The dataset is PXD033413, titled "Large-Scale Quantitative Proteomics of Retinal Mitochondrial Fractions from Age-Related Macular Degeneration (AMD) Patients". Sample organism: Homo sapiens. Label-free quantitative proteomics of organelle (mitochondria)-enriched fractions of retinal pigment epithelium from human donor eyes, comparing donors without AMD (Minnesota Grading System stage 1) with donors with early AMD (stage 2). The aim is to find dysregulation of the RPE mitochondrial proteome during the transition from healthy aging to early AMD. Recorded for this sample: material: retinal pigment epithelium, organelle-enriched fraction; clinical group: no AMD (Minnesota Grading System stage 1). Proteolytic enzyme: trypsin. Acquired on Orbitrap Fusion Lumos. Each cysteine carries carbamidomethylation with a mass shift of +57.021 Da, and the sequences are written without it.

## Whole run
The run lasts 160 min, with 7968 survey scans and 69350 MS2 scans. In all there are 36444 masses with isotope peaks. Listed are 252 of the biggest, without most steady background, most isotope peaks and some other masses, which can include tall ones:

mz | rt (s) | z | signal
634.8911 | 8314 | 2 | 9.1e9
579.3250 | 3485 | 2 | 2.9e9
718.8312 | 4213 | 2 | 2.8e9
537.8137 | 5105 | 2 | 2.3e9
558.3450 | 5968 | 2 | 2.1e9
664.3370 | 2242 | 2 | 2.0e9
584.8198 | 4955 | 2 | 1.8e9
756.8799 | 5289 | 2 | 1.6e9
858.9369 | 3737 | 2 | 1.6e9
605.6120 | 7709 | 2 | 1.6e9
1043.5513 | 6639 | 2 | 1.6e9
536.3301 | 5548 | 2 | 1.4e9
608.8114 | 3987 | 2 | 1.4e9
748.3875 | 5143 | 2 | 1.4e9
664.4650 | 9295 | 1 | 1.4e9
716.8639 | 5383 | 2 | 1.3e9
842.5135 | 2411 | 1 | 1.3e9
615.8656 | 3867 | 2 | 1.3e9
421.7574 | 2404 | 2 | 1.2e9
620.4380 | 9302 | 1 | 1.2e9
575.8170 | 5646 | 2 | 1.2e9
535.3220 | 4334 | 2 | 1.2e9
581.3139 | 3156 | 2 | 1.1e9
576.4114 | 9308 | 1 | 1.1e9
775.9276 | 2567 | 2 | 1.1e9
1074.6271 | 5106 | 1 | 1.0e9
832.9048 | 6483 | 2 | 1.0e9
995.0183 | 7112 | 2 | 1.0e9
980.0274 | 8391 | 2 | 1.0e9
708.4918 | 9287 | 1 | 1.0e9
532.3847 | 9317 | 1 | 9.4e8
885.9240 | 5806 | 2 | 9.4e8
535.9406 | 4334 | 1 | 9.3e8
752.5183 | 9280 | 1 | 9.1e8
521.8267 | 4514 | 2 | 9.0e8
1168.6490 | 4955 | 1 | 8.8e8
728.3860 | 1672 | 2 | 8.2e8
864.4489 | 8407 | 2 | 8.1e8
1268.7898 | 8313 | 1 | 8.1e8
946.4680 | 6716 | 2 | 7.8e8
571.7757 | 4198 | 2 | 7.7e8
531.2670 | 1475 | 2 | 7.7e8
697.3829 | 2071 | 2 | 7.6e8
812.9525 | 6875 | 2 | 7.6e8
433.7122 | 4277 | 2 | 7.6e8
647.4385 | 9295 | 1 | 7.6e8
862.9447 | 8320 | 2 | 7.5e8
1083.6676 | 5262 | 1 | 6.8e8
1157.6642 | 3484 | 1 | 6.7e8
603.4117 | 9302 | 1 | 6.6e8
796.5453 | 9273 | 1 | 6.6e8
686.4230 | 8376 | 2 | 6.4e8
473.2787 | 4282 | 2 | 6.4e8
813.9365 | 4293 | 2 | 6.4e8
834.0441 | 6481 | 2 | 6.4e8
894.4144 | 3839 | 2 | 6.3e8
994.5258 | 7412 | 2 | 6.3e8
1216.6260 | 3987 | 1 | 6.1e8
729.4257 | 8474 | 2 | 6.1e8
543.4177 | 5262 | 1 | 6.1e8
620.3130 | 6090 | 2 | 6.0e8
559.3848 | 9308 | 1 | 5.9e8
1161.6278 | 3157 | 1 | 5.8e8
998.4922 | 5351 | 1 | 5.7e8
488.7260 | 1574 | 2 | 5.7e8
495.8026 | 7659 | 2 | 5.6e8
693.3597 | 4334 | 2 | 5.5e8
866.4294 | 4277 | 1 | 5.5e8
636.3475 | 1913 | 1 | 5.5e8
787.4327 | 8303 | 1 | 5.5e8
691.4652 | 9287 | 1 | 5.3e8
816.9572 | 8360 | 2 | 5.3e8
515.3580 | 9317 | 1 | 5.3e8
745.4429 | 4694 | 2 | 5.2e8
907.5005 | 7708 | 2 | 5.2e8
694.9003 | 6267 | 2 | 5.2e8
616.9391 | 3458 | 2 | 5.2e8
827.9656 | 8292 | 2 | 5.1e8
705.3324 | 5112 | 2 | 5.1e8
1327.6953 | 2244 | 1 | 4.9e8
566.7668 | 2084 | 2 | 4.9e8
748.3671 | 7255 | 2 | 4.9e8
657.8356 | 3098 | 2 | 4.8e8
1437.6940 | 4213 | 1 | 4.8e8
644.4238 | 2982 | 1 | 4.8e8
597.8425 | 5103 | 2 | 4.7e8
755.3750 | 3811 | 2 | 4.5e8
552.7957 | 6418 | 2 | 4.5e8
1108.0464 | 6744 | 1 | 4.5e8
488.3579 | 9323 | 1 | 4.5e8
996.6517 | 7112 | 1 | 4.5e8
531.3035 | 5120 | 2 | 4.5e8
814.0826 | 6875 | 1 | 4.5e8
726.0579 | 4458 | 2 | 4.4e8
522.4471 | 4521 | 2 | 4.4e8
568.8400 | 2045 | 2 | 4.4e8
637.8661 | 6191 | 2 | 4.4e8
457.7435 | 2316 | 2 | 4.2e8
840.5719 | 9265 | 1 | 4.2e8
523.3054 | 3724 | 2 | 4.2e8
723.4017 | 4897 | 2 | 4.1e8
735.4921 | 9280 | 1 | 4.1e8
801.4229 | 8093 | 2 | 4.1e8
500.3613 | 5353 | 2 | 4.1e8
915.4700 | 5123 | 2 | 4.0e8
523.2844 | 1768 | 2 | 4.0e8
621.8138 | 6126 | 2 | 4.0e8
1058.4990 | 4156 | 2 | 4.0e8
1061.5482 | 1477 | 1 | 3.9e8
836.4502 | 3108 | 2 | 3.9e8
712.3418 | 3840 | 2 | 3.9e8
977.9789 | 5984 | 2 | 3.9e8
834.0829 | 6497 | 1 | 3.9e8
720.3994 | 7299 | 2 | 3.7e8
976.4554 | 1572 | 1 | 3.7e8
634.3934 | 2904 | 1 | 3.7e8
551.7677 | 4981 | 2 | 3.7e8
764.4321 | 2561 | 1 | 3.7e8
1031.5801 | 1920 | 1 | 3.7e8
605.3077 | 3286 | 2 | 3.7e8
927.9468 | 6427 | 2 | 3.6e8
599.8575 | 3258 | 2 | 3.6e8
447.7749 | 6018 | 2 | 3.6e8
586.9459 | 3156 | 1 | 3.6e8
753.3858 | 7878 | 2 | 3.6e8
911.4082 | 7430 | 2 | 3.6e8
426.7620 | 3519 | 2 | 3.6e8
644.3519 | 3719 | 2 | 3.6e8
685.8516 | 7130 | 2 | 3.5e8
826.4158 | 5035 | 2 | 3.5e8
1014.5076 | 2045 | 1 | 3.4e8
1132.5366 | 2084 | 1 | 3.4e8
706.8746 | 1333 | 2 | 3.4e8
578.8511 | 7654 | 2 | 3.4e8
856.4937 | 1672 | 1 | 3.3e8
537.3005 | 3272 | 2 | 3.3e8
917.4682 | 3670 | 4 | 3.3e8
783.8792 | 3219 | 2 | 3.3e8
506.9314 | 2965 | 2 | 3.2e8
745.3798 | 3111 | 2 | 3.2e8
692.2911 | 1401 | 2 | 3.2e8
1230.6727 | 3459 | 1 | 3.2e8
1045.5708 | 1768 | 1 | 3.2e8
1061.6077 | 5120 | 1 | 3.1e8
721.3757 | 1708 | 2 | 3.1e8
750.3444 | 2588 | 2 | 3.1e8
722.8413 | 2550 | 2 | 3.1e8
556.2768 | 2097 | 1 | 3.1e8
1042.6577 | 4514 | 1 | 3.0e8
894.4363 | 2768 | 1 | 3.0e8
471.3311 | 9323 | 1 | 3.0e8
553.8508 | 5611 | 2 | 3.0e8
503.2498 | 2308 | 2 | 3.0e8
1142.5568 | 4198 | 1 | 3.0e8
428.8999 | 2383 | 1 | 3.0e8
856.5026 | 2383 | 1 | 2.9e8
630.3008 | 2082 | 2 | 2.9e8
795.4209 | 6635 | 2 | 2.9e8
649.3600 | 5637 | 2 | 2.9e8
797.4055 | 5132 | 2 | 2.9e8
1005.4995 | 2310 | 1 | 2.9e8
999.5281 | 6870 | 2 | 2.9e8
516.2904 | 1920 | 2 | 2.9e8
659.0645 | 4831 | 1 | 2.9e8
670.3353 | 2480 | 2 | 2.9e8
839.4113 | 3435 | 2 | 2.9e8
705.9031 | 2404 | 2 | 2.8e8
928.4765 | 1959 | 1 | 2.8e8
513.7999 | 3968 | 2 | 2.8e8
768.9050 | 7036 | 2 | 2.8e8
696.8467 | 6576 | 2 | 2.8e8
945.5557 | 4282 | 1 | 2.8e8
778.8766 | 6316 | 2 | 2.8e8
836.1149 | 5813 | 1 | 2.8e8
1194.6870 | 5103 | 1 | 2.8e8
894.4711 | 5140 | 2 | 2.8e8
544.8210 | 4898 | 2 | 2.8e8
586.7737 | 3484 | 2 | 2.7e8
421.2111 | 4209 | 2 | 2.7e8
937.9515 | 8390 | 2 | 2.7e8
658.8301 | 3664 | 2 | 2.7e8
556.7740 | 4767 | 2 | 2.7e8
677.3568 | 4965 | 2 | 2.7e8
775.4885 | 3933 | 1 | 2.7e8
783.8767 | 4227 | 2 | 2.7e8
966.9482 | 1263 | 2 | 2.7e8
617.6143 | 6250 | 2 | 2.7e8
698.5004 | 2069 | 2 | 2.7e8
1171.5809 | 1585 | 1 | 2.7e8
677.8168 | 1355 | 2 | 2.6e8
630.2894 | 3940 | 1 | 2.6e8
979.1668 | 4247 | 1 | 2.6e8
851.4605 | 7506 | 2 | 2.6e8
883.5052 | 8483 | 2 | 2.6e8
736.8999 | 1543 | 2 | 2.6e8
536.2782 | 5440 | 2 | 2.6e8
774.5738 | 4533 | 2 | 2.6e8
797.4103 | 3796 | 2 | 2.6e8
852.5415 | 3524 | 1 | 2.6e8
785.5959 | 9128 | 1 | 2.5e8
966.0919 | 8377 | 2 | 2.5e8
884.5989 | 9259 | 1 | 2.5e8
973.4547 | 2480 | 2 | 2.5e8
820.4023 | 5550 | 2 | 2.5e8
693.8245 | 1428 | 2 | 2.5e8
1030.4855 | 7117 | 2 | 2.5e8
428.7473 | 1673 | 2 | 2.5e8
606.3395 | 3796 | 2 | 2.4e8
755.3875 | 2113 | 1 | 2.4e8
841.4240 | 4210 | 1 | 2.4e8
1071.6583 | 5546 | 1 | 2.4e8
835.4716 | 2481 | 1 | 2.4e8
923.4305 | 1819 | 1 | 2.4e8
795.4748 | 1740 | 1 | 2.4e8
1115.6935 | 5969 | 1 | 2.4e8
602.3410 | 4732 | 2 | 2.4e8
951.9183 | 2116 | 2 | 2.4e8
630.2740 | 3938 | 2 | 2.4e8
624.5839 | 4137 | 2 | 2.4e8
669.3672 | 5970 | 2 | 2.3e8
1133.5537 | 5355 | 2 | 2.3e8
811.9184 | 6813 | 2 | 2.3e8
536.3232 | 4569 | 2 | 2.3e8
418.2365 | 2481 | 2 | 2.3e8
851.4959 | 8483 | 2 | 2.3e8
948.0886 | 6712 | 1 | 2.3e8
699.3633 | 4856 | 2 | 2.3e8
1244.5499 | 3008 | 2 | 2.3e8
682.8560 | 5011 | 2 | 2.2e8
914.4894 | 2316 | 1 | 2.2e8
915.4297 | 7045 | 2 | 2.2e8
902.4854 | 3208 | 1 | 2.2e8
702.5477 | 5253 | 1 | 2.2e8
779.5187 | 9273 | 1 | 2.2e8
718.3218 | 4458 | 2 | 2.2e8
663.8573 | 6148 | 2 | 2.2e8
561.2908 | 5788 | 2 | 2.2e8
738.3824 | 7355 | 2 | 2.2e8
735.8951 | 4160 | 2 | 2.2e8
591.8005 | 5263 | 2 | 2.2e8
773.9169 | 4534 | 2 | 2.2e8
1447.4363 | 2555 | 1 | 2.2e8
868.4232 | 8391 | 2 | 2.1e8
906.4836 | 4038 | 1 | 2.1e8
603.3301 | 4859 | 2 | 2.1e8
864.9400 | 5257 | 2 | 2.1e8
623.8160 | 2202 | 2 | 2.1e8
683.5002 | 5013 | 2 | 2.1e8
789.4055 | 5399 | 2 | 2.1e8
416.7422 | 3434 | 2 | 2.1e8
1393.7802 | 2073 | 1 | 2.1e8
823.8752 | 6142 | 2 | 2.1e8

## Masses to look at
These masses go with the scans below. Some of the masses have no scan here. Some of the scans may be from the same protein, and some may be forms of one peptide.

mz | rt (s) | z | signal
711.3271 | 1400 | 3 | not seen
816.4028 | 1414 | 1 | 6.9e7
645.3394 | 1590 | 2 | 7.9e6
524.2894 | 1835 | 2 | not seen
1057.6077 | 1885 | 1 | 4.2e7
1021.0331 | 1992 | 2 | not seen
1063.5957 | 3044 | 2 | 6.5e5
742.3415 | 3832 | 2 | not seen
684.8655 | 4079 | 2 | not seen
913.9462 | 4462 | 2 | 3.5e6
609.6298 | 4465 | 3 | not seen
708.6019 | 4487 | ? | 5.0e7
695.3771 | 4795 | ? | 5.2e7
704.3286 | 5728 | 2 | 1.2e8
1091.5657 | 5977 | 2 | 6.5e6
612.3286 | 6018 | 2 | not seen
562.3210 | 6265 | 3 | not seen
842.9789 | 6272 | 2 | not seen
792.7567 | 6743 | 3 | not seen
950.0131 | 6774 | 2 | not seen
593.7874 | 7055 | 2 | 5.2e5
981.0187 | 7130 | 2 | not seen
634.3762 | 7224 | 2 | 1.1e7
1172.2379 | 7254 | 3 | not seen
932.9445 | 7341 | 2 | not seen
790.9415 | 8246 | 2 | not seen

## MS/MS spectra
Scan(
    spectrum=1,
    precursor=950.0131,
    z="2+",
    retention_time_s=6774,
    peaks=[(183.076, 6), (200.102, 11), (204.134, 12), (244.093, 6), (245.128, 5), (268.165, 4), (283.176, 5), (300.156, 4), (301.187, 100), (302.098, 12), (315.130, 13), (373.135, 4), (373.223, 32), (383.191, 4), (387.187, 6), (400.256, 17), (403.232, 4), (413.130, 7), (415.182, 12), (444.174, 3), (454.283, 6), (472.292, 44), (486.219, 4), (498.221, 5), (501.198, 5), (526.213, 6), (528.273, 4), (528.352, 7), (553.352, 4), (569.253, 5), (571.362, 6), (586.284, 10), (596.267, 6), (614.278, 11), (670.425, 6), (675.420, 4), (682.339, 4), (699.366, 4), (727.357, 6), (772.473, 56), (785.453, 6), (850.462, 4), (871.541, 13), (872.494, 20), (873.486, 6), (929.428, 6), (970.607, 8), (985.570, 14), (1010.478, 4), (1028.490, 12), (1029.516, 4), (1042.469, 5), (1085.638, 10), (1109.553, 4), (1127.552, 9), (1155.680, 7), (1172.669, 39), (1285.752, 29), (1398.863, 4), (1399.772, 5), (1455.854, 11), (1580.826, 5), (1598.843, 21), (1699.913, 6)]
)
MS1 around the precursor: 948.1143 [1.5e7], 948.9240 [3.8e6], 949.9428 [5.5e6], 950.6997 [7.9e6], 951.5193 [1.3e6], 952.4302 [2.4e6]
Fragment annotation: 204.134 -> y2+, 301.187 -> y3+, 400.256 -> y4+, 528.352 -> y5+, 675.420 -> y6+, 772.473 -> y7+, 871.541 -> y8+, 970.607 -> y9+, 1085.638 -> y10+, 1172.669 -> y11+, 1285.752 -> y12+, 1455.854 -> y14+, 1699.913 -> y16+, 850.462 -> y16++, 200.102 -> b2+, 315.130 -> b3+, 444.174 -> b4+, 501.198 -> b5+, 614.278 -> b6+, 727.357 -> b7+, 929.428 -> b9+, 1028.490 -> b10+, 1127.552 -> b11+, 1598.843 -> b15+, 283.176 -> y3-H2O+, 183.076 -> b2-NH3+, 596.267 -> b6-H2O+, 1010.478 -> b10-H2O+, 1109.553 -> b11-H2O+, 1580.826 -> b15-H2O+, 586.284 -> a6+, 699.366 -> a7+, 244.093 -> int. QD, 245.128 -> int. PF, 300.156 -> int. EGL, 302.098 -> int. DEG, 373.135 -> int. QDE, 373.223 -> int. PFK, 415.182 -> int. DEGL, 472.292 -> int. VPFK
Shortlist:
- AQDEGLLSDVVPFKVPGK [0.99]

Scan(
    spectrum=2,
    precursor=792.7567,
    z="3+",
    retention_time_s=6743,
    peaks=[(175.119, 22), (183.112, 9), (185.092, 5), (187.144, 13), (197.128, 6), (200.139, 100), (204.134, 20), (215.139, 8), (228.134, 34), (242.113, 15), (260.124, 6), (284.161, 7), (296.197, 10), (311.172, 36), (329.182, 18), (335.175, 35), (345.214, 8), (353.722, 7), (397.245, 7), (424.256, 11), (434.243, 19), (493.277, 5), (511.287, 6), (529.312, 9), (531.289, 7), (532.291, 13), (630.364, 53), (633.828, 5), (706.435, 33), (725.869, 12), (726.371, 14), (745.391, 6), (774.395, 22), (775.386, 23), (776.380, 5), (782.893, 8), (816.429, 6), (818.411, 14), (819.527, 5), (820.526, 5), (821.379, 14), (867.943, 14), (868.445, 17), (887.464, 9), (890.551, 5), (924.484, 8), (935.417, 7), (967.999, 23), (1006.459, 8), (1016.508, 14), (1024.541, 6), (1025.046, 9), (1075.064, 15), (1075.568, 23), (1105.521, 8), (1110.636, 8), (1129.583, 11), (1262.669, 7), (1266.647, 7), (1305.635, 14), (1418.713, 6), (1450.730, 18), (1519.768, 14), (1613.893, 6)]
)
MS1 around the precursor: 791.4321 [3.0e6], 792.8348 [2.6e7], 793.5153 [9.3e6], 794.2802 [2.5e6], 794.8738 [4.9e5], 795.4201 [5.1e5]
Fragment annotation: 204.134 -> y2+, 335.175 -> y3+, 434.243 -> y4+, 630.364 -> y6+, 745.391 -> y7+, 816.429 -> y8+, 887.464 -> y9+, 1016.508 -> y10+, 1129.583 -> y11+, 1266.647 -> y12+, 633.828 -> y12++, 1450.730 -> y14+, 725.869 -> y14++, 782.893 -> y15++, 818.411 -> y16++, 867.943 -> y17++, 924.484 -> y18++, 967.999 -> y19++, 1024.541 -> y20++, 1075.064 -> y21++, 228.134 -> b2+, 329.182 -> b3+, 311.172 -> b3-H2O+, 424.256 -> b4-H2O+, 511.287 -> b5-H2O+, 200.139 -> a2+, 185.092 -> int. PS, 187.144 -> int. IT-CO, 197.128 -> int. PV, 215.139 -> int. IT, 296.197 -> int. PVV, 726.371 -> y14++ iso1, 868.445 -> y17++ iso1, 1025.046 -> y20++ iso1, 1075.568 -> y21++ iso1
Shortlist:
- NITLSLVANPSHLEAADPVVMGK [0.99]

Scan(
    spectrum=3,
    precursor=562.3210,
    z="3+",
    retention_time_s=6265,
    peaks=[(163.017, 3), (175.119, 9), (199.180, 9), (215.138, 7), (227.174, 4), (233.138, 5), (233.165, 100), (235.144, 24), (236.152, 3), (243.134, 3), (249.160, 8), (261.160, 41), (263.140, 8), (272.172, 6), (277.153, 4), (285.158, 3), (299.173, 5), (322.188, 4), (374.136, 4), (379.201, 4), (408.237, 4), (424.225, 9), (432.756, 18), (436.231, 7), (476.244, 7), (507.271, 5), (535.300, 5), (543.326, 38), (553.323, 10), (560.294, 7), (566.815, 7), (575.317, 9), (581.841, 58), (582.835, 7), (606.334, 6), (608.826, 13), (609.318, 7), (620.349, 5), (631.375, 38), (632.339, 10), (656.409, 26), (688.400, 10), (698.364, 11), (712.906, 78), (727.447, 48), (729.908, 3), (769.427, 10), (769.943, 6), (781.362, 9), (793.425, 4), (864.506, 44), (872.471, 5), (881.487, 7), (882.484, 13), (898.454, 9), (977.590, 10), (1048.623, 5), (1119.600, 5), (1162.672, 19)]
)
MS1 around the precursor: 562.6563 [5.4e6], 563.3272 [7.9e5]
Fragment annotation: 175.119 -> y1+, 543.326 -> y5+, 656.409 -> y6+, 727.447 -> y7+, 864.506 -> y8+, 432.756 -> y8++, 977.590 -> y9+, 1048.623 -> y10+, 553.323 -> y11++, 1162.672 -> y12+, 581.841 -> y12++, 631.375 -> y13++, 712.906 -> y14++, 261.160 -> b2+, 424.225 -> b3+, 620.349 -> b12++, 233.165 -> a2+, 235.144 -> int. YV-CO, 249.160 -> int. LY-CO, 263.140 -> int. YV, 277.153 -> int. LY, 285.158 -> int. VGGA, 299.173 -> int. GGAL, 322.188 -> int. ALH
Shortlist:
- FLYVGGALHALPTGLR [0.99]

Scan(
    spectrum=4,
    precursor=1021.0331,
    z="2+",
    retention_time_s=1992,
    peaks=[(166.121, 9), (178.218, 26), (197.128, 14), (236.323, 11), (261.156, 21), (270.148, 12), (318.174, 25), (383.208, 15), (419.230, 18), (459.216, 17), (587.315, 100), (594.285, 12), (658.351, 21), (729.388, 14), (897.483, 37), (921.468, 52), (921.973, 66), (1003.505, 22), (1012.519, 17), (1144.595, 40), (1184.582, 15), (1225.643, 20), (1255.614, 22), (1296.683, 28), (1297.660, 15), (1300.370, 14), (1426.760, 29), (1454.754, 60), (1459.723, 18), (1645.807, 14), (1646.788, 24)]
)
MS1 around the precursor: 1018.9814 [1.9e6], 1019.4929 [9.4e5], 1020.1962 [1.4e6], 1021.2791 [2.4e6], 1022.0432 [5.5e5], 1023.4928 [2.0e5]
Fragment annotation: 261.156 -> y2+, 318.174 -> y3+, 419.230 -> y4+, 587.315 -> y6+, 658.351 -> y7+, 729.388 -> y8+, 897.483 -> y10+, 1012.519 -> y11+, 1225.643 -> y13+, 1296.683 -> y14+, 1459.723 -> y15+, 1645.807 -> y16+, 921.468 -> y18++, 1144.595 -> b10+, 1454.754 -> b14+, 1426.760 -> a14+, 197.128 -> int. PV, 383.208 -> int. PVW, 921.973 -> y18++ iso1
Shortlist:
- AKPVWYAGRDPAAAPATGNK [0.99]

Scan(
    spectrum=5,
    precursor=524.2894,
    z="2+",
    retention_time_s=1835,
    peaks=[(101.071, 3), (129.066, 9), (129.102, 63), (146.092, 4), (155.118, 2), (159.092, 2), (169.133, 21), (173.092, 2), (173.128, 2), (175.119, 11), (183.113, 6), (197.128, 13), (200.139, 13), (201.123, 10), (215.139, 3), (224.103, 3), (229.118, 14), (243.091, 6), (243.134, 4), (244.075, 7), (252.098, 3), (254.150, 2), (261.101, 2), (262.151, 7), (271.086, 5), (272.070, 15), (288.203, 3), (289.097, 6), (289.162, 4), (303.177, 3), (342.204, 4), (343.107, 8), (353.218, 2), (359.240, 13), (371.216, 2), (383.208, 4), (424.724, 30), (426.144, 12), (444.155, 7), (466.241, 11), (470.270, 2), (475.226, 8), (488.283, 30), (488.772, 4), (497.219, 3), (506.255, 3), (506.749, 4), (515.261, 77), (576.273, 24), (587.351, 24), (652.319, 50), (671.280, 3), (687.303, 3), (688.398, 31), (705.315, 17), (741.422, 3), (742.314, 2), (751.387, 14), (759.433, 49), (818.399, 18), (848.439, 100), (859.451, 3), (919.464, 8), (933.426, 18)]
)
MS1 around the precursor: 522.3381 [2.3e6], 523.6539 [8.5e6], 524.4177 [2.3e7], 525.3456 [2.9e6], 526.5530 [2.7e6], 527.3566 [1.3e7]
Relative to scan 4, the neutral mass is about 993.49 Da lighter. Shifted by that mass, divided by the ion's charge: that scan's y15+ to 466.241 (y4+ here), y16+ to 652.319 (y5+ here), y18++ to 424.724 (y7++ here).
Fragment annotation: 175.119 -> y1+, 303.177 -> y3+, 466.241 -> y4+, 652.319 -> y5+, 751.387 -> y6+, 848.439 -> y7+, 424.724 -> y7++, 488.772 -> y8++, 200.139 -> b2+, 183.113 -> b2-NH3+, 383.208 -> int. PVW, 159.092 -> imm(W)
Shortlist:
- AKPVWYAGR [0.99]
Likely also present: IDLETGENR, 2+, precursor 523.76. Ions: 229.118 -> b2+, 289.162 -> y2+, 342.204 -> b3+, 475.226 -> y4+, 576.273 -> y5+, 705.315 -> y6+, 818.399 -> y7+, 933.426 -> y8+

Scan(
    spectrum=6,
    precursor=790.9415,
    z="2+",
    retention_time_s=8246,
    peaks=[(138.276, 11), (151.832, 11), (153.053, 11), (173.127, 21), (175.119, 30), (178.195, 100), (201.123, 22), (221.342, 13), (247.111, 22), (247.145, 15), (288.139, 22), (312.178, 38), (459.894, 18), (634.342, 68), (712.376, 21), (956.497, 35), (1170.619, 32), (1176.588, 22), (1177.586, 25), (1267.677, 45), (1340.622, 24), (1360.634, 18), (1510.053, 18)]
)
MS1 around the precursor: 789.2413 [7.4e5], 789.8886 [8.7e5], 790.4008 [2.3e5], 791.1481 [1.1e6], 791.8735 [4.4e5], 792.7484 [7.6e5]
Fragment annotation: 175.119 -> y1+, 312.178 -> y2+, 712.376 -> y6+, 1170.619 -> y10+, 1267.677 -> y11+, 634.342 -> y11++, 201.123 -> b2+, 173.127 -> a2+
Shortlist:
- SIIPPLFTVSVDHR [0.90]

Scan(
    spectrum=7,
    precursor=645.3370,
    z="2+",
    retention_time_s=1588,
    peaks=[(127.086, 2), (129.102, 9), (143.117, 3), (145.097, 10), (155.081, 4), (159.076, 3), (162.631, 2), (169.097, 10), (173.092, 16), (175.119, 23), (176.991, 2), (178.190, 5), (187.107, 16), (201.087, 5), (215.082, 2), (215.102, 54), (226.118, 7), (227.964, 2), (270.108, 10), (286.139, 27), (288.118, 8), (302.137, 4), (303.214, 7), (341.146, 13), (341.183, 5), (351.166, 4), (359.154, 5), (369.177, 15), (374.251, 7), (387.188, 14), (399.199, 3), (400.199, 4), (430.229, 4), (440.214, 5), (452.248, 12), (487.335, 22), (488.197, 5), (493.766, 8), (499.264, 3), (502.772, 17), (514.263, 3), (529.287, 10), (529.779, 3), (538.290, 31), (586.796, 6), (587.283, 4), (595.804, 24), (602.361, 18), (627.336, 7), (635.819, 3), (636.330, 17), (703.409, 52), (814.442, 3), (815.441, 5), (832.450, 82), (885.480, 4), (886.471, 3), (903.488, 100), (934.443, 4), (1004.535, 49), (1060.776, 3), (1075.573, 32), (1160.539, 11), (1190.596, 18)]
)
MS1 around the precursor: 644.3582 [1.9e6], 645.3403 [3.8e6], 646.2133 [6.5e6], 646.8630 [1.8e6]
Fragment annotation: 175.119 -> y1+, 303.214 -> y2+, 374.251 -> y3+, 487.335 -> y4+, 602.361 -> y5+, 703.409 -> y6+, 832.450 -> y7+, 903.488 -> y8+, 452.248 -> y8++, 1004.535 -> y9+, 502.772 -> y9++, 1075.573 -> y10+, 538.290 -> y10++, 1190.596 -> y11+, 595.804 -> y11++, 215.102 -> b2+, 286.139 -> b3+, 387.188 -> b4+, 814.442 -> y7-H2O+, 885.480 -> y8-H2O+, 493.766 -> y9-H2O++, 529.287 -> y10-H2O++, 529.779 -> y10-NH3++, 586.796 -> y11-H2O++, 369.177 -> b4-H2O+, 440.214 -> b5-H2O+, 187.107 -> a2+, 636.330 -> prec-H2O++, 145.097 -> int. AT-CO, 155.081 -> int. AT-H2O, 173.092 -> int. AT, 201.087 -> int. AE, 270.108 -> int. DAT-H2O, 288.118 -> int. DAT, 302.137 -> int. TAE, 359.154 -> int. DATA
Shortlist:
- VDATAETDLAKR [0.99]

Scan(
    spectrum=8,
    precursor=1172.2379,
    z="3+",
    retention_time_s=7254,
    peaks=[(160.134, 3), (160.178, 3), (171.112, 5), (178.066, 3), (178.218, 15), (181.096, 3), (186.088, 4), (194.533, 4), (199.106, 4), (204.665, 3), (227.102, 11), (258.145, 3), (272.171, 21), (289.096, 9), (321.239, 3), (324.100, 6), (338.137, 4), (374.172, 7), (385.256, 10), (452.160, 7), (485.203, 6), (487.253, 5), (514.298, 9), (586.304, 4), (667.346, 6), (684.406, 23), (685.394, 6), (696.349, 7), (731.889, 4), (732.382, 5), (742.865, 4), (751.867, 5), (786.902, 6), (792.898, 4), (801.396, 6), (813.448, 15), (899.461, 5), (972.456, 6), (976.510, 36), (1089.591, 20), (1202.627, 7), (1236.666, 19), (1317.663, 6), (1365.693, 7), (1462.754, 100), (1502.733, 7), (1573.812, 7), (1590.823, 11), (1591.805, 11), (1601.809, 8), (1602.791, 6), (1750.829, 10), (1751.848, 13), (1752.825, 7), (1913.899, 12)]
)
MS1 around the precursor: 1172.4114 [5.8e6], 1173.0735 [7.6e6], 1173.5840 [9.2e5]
Fragment annotation: 272.171 -> y2+, 385.256 -> y3+, 514.298 -> y4+, 684.406 -> y6+, 813.448 -> y7+, 976.510 -> y8+, 1089.591 -> y9+, 1236.666 -> y10+, 1365.693 -> y11+, 1462.754 -> y12+, 731.889 -> y12++, 1590.823 -> y13+, 1750.829 -> y14+, 1913.899 -> y15+, 171.112 -> b2+, 258.145 -> b3+, 1202.627 -> b12+, 1317.663 -> b13+, 1502.733 -> b15+, 751.867 -> b15++, 1601.809 -> b16+, 801.396 -> b16++, 1573.812 -> y13-NH3+, 786.902 -> y13-H2O++, 742.865 -> b15-H2O++, 792.898 -> b16-NH3++, 186.088 -> int. GQ, 199.106 -> int. PE-CO, 227.102 -> int. PE, 289.096 -> int. CQ, 324.100 -> int. YC, 374.172 -> int. PEF, 452.160 -> int. YCQ, 487.253 -> int. PEFL
Shortlist:
- VASTTATALKEEDGQVYCQPEFLYEGLELPR [0.99]

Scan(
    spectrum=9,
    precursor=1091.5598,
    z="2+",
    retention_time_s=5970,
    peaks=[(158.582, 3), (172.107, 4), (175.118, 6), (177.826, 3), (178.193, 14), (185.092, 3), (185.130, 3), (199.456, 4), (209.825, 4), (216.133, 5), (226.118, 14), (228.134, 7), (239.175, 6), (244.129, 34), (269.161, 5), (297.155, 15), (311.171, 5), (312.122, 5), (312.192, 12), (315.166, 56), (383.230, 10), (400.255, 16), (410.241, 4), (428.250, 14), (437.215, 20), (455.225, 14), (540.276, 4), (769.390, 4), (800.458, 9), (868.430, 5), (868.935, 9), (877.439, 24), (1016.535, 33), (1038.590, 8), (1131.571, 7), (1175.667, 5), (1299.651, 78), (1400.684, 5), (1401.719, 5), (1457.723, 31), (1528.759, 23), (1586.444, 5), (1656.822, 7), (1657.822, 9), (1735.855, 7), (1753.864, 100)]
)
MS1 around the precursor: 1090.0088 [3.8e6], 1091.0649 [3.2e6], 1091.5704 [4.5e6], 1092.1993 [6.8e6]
Fragment annotation: -
Shortlist: no peptide assigned
Several fragments fit a peptide of similar m/z: SGVALPGAAGTPADSEAGLLEAAR, 2+, precursor 1091.06. Ions: 175.118 -> y1+, 244.129 -> b3+, 315.166 -> b4+, 428.250 -> b5+, 800.458 -> y8+, 1016.535 -> y10+, 1131.571 -> y11+, 1299.651 -> y13+, 1457.723 -> y15+, 1528.759 -> y16+, 1656.822 -> y18+, 1753.864 -> y19+

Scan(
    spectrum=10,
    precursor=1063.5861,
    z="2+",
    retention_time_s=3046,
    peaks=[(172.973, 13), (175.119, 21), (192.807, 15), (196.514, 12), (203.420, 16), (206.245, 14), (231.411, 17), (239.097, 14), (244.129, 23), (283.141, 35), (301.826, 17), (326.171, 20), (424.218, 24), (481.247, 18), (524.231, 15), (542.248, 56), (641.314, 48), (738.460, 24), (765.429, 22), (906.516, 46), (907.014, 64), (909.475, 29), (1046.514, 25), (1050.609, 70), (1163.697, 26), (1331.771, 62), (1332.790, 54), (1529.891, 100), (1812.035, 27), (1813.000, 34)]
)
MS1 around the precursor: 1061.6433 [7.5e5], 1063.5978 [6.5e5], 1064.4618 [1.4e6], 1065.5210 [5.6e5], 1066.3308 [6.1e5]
Fragment annotation: 175.119 -> y1+, 738.460 -> y6+, 1050.609 -> y10+, 1163.697 -> y11+, 1331.771 -> y13+, 1529.891 -> y15+, 765.429 -> y15++, 1812.035 -> y19+, 906.516 -> y19++, 244.129 -> b3+, 283.141 -> int. GAPG, 907.014 -> y19++ iso1
Shortlist:
- SVGAPGGAPTPALGPSAPQKPLR [0.90]

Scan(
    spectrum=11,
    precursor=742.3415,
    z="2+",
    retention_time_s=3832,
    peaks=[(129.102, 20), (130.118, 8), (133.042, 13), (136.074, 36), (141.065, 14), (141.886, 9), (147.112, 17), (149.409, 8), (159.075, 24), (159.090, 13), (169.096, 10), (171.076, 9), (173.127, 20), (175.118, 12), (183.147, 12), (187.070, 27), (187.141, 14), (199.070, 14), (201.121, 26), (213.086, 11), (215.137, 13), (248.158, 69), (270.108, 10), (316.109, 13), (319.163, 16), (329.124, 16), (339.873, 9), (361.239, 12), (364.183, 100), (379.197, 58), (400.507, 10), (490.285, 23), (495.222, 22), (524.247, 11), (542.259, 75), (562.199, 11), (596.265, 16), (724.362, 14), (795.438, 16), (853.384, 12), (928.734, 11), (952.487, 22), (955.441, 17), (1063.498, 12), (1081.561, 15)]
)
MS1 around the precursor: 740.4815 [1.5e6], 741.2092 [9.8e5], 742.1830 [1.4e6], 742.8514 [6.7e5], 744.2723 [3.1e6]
Fragment annotation: 147.112 -> y1+, 248.158 -> y2+, 361.239 -> y3+, 490.285 -> y4+, 952.487 -> y8+, 187.070 -> b2+, 316.109 -> b3+, 129.102 -> y1-H2O+, 159.075 -> a2+
Shortlist:
- GEESETFDVELTK [0.99]

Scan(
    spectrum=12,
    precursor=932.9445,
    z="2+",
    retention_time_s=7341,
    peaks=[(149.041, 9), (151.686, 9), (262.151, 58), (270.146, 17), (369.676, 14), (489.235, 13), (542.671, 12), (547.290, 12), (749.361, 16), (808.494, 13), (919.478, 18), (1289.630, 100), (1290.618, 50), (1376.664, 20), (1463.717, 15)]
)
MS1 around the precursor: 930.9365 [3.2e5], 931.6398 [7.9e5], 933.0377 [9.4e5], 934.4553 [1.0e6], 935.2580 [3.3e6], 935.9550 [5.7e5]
Fragment annotation: 262.151 -> y2+, 1376.664 -> y12+, 489.235 -> b4+, 749.361 -> b6+
Shortlist:
- LYPDM[Oxidation]LQSSSQLSHSR [0.60]
- other [0.40]

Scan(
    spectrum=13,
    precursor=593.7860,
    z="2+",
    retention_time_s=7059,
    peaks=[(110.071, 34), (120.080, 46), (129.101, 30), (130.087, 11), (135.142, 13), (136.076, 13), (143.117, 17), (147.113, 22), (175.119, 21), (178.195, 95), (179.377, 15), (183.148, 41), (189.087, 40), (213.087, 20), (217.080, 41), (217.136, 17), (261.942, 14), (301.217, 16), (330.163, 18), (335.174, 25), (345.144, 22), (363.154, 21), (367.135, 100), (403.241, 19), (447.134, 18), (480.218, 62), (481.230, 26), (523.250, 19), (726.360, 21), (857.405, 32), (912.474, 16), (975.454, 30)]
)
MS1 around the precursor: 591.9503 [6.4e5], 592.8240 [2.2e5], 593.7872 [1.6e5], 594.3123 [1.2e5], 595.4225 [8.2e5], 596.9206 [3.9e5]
Fragment annotation: 147.113 -> y1+, 335.174 -> y3+, 726.360 -> y6+, 857.405 -> y7+, 217.080 -> b2+, 330.163 -> b3+, 129.101 -> y1-H2O+, 130.087 -> y1-NH3+, 189.087 -> a2+, 120.080 -> imm(F)
Shortlist:
- SEIMMFIMGK [0.99]

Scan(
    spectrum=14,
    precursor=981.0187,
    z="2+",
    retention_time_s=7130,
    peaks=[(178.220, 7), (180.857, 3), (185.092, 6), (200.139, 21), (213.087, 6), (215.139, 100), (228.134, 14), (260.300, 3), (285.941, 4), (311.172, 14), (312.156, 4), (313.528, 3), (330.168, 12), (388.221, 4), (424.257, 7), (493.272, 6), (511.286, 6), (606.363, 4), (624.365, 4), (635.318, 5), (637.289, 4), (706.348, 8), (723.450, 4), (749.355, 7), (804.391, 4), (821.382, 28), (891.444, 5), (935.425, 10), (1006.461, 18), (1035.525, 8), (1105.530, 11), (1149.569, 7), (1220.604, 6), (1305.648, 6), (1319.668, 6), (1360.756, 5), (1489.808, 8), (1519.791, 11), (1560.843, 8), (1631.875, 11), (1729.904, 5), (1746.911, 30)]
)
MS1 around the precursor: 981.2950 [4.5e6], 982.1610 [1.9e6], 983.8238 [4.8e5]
Compared with scan 2, this peptide measures about 415.23 Da lighter. The peaks in common include scan 2's b2+. Moved by the same mass: scan 2's y6+ to 215.139 (y2+ here), y7+ to 330.168 (y3+ here), y14+ to 1035.525 (y10+ here).
Fragment annotation: 215.139 -> y2+, 330.168 -> y3+, 1035.525 -> y10+, 1149.569 -> y11+, 1220.604 -> y12+, 1319.668 -> y13+, 1519.791 -> y15+, 228.134 -> b2+, 1360.756 -> b13+, 1489.808 -> b14+, 1560.843 -> b15+, 1631.875 -> b16+, 1746.911 -> b17+, 311.172 -> b3-H2O+, 312.156 -> b3-NH3+, 424.257 -> b4-H2O+, 511.286 -> b5-H2O+, 624.365 -> b6-H2O+, 723.450 -> b7-H2O+, 1729.904 -> b17-NH3+, 200.139 -> a2+, 185.092 -> int. PS, 213.087 -> int. DP, 635.318 -> int. PSHLEA
Shortlist:
- NITLSLVANPSHLEAADPV [0.99]

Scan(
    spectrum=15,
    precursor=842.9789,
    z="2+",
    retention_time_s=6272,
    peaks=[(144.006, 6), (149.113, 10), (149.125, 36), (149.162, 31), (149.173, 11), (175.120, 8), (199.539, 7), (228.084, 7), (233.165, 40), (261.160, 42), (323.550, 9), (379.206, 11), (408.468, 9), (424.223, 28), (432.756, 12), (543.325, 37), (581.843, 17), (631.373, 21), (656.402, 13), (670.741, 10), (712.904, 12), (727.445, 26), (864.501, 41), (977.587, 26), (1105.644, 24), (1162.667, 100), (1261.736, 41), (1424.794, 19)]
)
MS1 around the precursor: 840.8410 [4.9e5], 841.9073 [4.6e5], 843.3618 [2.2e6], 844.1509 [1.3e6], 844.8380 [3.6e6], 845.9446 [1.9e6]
The same neutral mass as scan 3, at another charge and at about the same time. Recurring here: that scan's y7+, y8+, y8++, y9+, y12+, y12++, y13++ and y14++.
Fragment annotation: 175.120 -> y1+, 543.325 -> y5+, 656.402 -> y6+, 727.445 -> y7+, 864.501 -> y8+, 432.756 -> y8++, 977.587 -> y9+, 1105.644 -> y11+, 1162.667 -> y12+, 581.843 -> y12++, 1261.736 -> y13+, 631.373 -> y13++, 1424.794 -> y14+, 712.904 -> y14++, 261.160 -> b2+, 424.223 -> b3+, 233.165 -> a2+, 379.206 -> int. GALH
Shortlist:
- FLYVGGALHALPTGLR [0.99]

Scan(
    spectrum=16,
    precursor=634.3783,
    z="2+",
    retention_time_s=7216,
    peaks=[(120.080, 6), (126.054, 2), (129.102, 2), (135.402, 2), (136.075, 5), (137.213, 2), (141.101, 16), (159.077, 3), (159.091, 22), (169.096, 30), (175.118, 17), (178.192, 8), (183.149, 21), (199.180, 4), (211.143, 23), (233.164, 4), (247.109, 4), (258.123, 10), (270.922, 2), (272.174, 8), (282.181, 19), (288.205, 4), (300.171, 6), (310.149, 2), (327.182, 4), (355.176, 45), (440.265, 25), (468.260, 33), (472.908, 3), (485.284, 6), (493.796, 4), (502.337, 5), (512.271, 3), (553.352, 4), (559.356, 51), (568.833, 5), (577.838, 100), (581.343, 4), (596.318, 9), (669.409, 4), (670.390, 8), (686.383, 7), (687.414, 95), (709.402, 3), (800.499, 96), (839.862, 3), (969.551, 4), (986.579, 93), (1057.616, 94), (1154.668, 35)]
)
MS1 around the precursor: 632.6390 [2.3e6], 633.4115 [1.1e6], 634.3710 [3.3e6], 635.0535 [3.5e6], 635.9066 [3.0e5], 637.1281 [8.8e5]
Fragment annotation: 175.118 -> y1+, 288.205 -> y2+, 502.337 -> y4+, 559.356 -> y5+, 687.414 -> y6+, 800.499 -> y7+, 986.579 -> y8+, 493.796 -> y8++, 1057.616 -> y9+, 1154.668 -> y10+, 577.838 -> y10++, 211.143 -> b2+, 282.181 -> b3+, 468.260 -> b4+, 581.343 -> b5+, 709.402 -> b6+, 669.409 -> y6-H2O+, 670.390 -> y6-NH3+, 969.551 -> y8-NH3+, 485.284 -> y8-NH3++, 568.833 -> y10-H2O++, 183.149 -> a2+, 440.265 -> a4+, 553.352 -> a5+, 141.101 -> int. PA-CO, 159.077 -> int. GT, 169.096 -> int. PA, 258.123 -> int. AW, 272.174 -> int. WL-CO, 300.171 -> int. WL, 355.176 -> int. PAW, 596.318 -> int. PAWLQ, 159.091 -> imm(W)
Shortlist:
- IPAWLQGTLLR [0.99]

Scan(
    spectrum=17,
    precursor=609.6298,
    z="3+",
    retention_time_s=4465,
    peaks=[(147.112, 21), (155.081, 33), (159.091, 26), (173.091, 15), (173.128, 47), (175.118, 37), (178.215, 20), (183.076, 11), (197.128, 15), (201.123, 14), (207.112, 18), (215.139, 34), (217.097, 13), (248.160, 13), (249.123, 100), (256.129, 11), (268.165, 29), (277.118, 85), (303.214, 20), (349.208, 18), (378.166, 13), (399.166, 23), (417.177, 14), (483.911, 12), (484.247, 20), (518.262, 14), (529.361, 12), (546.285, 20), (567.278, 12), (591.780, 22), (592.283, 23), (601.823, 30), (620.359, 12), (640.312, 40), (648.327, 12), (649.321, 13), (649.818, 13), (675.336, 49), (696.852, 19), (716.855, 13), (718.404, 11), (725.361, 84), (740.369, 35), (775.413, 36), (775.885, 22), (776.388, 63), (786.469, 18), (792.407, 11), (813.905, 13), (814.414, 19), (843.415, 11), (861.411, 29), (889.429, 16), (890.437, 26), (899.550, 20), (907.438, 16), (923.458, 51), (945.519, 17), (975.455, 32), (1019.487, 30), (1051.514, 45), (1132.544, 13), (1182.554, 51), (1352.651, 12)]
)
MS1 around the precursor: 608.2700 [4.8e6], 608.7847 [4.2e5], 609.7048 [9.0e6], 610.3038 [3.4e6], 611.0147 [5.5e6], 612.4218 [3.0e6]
Fragment annotation: 175.118 -> y1+, 303.214 -> y2+, 675.336 -> y5+, 776.388 -> y6+, 923.458 -> y7+, 1051.514 -> y8+, 1182.554 -> y9+, 591.780 -> y9++, 648.327 -> y10++, 1352.651 -> y11+, 725.361 -> y12++, 483.911 -> y12+++, 775.885 -> y13++, 277.118 -> b2+, 378.166 -> b3+, 249.123 -> a2+, 155.081 -> int. PG, 256.129 -> int. TPG, 268.165 -> int. PGI, 484.247 -> y12+++ iso1, 592.283 -> y9++ iso1
Shortlist:
- FETPGIMQFTNEEKR [0.99]

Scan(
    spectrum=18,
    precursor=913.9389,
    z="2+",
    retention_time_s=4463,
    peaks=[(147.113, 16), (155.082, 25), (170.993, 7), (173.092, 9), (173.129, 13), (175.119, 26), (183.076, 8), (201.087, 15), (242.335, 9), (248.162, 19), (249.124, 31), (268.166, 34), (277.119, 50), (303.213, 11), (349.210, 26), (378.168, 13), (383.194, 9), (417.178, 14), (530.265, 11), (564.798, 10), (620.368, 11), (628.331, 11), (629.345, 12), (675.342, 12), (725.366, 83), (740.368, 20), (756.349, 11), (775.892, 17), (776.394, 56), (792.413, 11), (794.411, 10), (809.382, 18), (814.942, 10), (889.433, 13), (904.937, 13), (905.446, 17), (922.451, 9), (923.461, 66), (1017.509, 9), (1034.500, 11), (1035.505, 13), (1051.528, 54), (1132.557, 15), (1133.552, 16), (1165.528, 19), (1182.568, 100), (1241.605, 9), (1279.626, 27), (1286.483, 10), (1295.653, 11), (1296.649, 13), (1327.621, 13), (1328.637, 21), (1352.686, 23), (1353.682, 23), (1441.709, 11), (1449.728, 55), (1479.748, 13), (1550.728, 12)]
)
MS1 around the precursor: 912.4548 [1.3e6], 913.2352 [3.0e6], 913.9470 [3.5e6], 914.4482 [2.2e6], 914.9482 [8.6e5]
The same neutral mass as scan 17, in a different charge state and at about the same time. The peaks in common include that scan's y2+, y5+, y6+, y7+, y8+, y9+, y12++ and y13++.
Fragment annotation: 175.119 -> y1+, 303.213 -> y2+, 675.342 -> y5+, 776.394 -> y6+, 923.461 -> y7+, 1051.528 -> y8+, 1182.568 -> y9+, 1295.653 -> y10+, 1352.686 -> y11+, 1449.728 -> y12+, 725.366 -> y12++, 775.892 -> y13++, 277.119 -> b2+, 378.168 -> b3+, 905.446 -> y7-H2O+, 1034.500 -> y8-NH3+, 1165.528 -> y9-NH3+, 249.124 -> a2+, 904.937 -> prec-H2O++, 155.082 -> int. PG, 268.166 -> int. PGI, 1035.505 -> y8-NH3+ iso1, 1296.649 -> y10+ iso1, 1353.682 -> y11+ iso1
Shortlist:
- FETPGIMQFTNEEKR [0.99]

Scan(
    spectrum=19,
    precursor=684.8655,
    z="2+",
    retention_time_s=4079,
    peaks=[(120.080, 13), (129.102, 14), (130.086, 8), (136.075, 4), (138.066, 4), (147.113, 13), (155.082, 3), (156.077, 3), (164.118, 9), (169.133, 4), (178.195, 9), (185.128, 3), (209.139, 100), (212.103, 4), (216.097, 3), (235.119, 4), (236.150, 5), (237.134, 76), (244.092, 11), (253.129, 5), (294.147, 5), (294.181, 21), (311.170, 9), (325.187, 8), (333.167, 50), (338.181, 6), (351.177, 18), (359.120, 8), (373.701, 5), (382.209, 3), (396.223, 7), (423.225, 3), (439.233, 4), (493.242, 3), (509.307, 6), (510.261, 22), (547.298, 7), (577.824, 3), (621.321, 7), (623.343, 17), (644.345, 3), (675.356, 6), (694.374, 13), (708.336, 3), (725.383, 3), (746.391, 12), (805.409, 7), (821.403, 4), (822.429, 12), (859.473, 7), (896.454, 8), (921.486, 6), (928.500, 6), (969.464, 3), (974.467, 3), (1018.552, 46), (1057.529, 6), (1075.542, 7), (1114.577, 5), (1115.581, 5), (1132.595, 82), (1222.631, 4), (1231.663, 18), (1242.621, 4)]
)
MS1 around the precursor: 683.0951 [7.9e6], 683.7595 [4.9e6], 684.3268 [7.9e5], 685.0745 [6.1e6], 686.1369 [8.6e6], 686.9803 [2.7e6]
Fragment annotation: 147.113 -> y1+, 294.181 -> y2+, 423.225 -> y3+, 510.261 -> y4+, 623.343 -> y5+, 694.374 -> y6+, 822.429 -> y7+, 1018.552 -> y9+, 1132.595 -> y10+, 1231.663 -> y11+, 237.134 -> b2+, 351.177 -> b3+, 547.298 -> b5+, 675.356 -> b6+, 338.181 -> b6++, 746.391 -> b7+, 373.701 -> b7++, 859.473 -> b8+, 1075.542 -> b10+, 1222.631 -> b11+, 129.102 -> y1-H2O+, 130.086 -> y1-NH3+, 805.409 -> y7-NH3+, 1114.577 -> y10-H2O+, 1115.581 -> y10-NH3+, 333.167 -> b3-H2O+, 928.500 -> b9-H2O+, 1057.529 -> b10-H2O+, 209.139 -> a2+, 185.128 -> int. AL, 212.103 -> int. NP, 311.170 -> int. VNP, 325.187 -> int. PVQ, 396.223 -> int. PVQA, 509.307 -> int. PVQAL, 120.080 -> imm(F)
Shortlist:
- HVNPVQALSEFK [0.99]

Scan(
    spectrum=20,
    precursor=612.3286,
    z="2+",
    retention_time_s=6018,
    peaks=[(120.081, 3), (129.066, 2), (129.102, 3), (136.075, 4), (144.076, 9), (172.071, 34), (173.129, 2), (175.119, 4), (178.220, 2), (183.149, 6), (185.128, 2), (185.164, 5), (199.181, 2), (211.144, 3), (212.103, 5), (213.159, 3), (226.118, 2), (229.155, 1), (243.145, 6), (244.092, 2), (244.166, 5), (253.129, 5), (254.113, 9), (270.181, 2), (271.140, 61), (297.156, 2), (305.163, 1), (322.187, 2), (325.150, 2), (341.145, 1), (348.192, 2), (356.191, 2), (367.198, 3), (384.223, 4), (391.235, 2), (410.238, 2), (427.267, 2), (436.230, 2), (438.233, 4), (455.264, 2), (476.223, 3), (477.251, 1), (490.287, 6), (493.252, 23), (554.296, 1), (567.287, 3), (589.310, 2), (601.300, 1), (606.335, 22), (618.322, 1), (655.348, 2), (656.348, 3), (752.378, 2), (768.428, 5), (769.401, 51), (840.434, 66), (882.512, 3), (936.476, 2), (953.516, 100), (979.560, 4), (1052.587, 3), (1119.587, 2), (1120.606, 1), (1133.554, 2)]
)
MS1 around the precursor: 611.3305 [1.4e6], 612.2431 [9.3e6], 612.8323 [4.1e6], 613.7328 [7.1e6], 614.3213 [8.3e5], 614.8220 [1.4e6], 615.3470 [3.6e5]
Fragment annotation: 175.119 -> y1+, 322.187 -> y2+, 436.230 -> y3+, 493.252 -> y4+, 606.335 -> y5+, 769.401 -> y6+, 840.434 -> y7+, 953.516 -> y8+, 1052.587 -> y9+, 172.071 -> b2+, 271.140 -> b3+, 384.223 -> b4+, 455.264 -> b5+, 618.322 -> b6+, 305.163 -> y2-NH3+, 476.223 -> y4-NH3+, 589.310 -> y5-NH3+, 752.378 -> y6-NH3+, 253.129 -> b3-H2O+, 254.113 -> b3-NH3+, 367.198 -> b4-NH3+, 438.233 -> b5-NH3+, 601.300 -> b6-NH3+, 144.076 -> a2+, 243.145 -> a3+, 427.267 -> a5+, 185.128 -> int. LA, 185.164 -> int. VL-CO, 213.159 -> int. VL, 270.181 -> int. GVL, 348.192 -> int. LAY, 120.081 -> imm(F), 136.075 -> imm(Y)
Shortlist:
- NGVLAYIGNFR [0.99]
Likely also present: AGDPILTYFPK, 2+, precursor 611.33. Ions: 129.066 -> b2+, 244.092 -> b3+, 244.166 -> y2+, 341.145 -> b4+, 391.235 -> y3+, 554.296 -> y4+, 655.348 -> y5+, 768.428 -> y6+

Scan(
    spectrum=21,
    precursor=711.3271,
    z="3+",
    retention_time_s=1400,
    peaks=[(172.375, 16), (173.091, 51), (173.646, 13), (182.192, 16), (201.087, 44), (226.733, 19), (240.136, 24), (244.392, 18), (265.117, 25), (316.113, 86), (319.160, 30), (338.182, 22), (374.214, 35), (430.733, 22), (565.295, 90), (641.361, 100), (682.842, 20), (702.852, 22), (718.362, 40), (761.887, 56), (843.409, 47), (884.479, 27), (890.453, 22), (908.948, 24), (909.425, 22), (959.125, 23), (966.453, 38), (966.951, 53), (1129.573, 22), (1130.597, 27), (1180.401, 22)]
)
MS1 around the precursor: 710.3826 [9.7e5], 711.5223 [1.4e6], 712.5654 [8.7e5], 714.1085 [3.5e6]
Fragment annotation: 319.160 -> y3+, 641.361 -> y6+, 884.479 -> y9+, 682.842 -> y13++, 718.362 -> y14++, 761.887 -> y15++, 843.409 -> y16++, 908.948 -> y17++, 966.453 -> y18++, 201.087 -> b2+, 316.113 -> b3+, 173.091 -> a2+, 966.951 -> y18++ iso1
Shortlist:
- AEDMYSAQSHQAATPPKDGK [0.90]

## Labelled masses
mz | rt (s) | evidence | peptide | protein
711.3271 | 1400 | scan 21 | AEDMYSAQSHQAATPPKDGK | GPRC5C
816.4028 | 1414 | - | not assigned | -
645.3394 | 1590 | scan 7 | VDATAETDLAKR | PDIA4
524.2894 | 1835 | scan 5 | AKPVWYAGR | OGDH
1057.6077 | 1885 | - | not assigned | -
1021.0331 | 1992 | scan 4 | AKPVWYAGRDPAAAPATGNK | OGDH
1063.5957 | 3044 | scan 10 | SVGAPGGAPTPALGPSAPQKPLR | NHSL3
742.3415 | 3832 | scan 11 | GEESETFDVELTK | MPDZ
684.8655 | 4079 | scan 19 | HVNPVQALSEFK | CTNNA1
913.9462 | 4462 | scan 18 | FETPGIMQFTNEEKR | OGDH
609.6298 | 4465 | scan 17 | FETPGIMQFTNEEKR | OGDH
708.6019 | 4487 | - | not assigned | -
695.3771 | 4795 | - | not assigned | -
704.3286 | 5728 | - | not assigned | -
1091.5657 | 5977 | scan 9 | not assigned | -
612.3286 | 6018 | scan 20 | NGVLAYIGNFR | TLCD4
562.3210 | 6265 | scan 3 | FLYVGGALHALPTGLR | PPOX
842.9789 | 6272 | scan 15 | FLYVGGALHALPTGLR | PPOX
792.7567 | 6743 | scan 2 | NITLSLVANPSHLEAADPVVMGK | OGDH
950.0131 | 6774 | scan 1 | AQDEGLLSDVVPFKVPGK | HADHB
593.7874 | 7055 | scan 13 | SEIMMFIMGK | EFR3A
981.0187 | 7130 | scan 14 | NITLSLVANPSHLEAADPV | OGDH
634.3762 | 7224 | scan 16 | IPAWLQGTLLR | BCO1
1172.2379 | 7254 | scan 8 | VASTTATALKEEDGQVYCQPEFLYEGLELPR | BCO1
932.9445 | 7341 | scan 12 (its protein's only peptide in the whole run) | LYPDM[Oxidation]LQSSSQLSHSR (uncertain) | KCNH7, if the peptide is right (rests on one peptide)
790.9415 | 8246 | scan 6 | SIIPPLFTVSVDHR | SSR4

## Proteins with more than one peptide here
- Scans 2, 4, 5, 14, 17 and 18: 5 peptides of 2-oxoglutarate dehydrogenase complex component E1 (OGDH, Q02218). These scans cover residues 238-252, 365-387 and 980-999 of its 1023 residues.
- Scans 8 and 16: 2 peptides of Beta,beta-carotene 15,15'-dioxygenase (BCO1, Q9HAY6). These scans cover residues 24-34 and 378-408 of its 547 residues.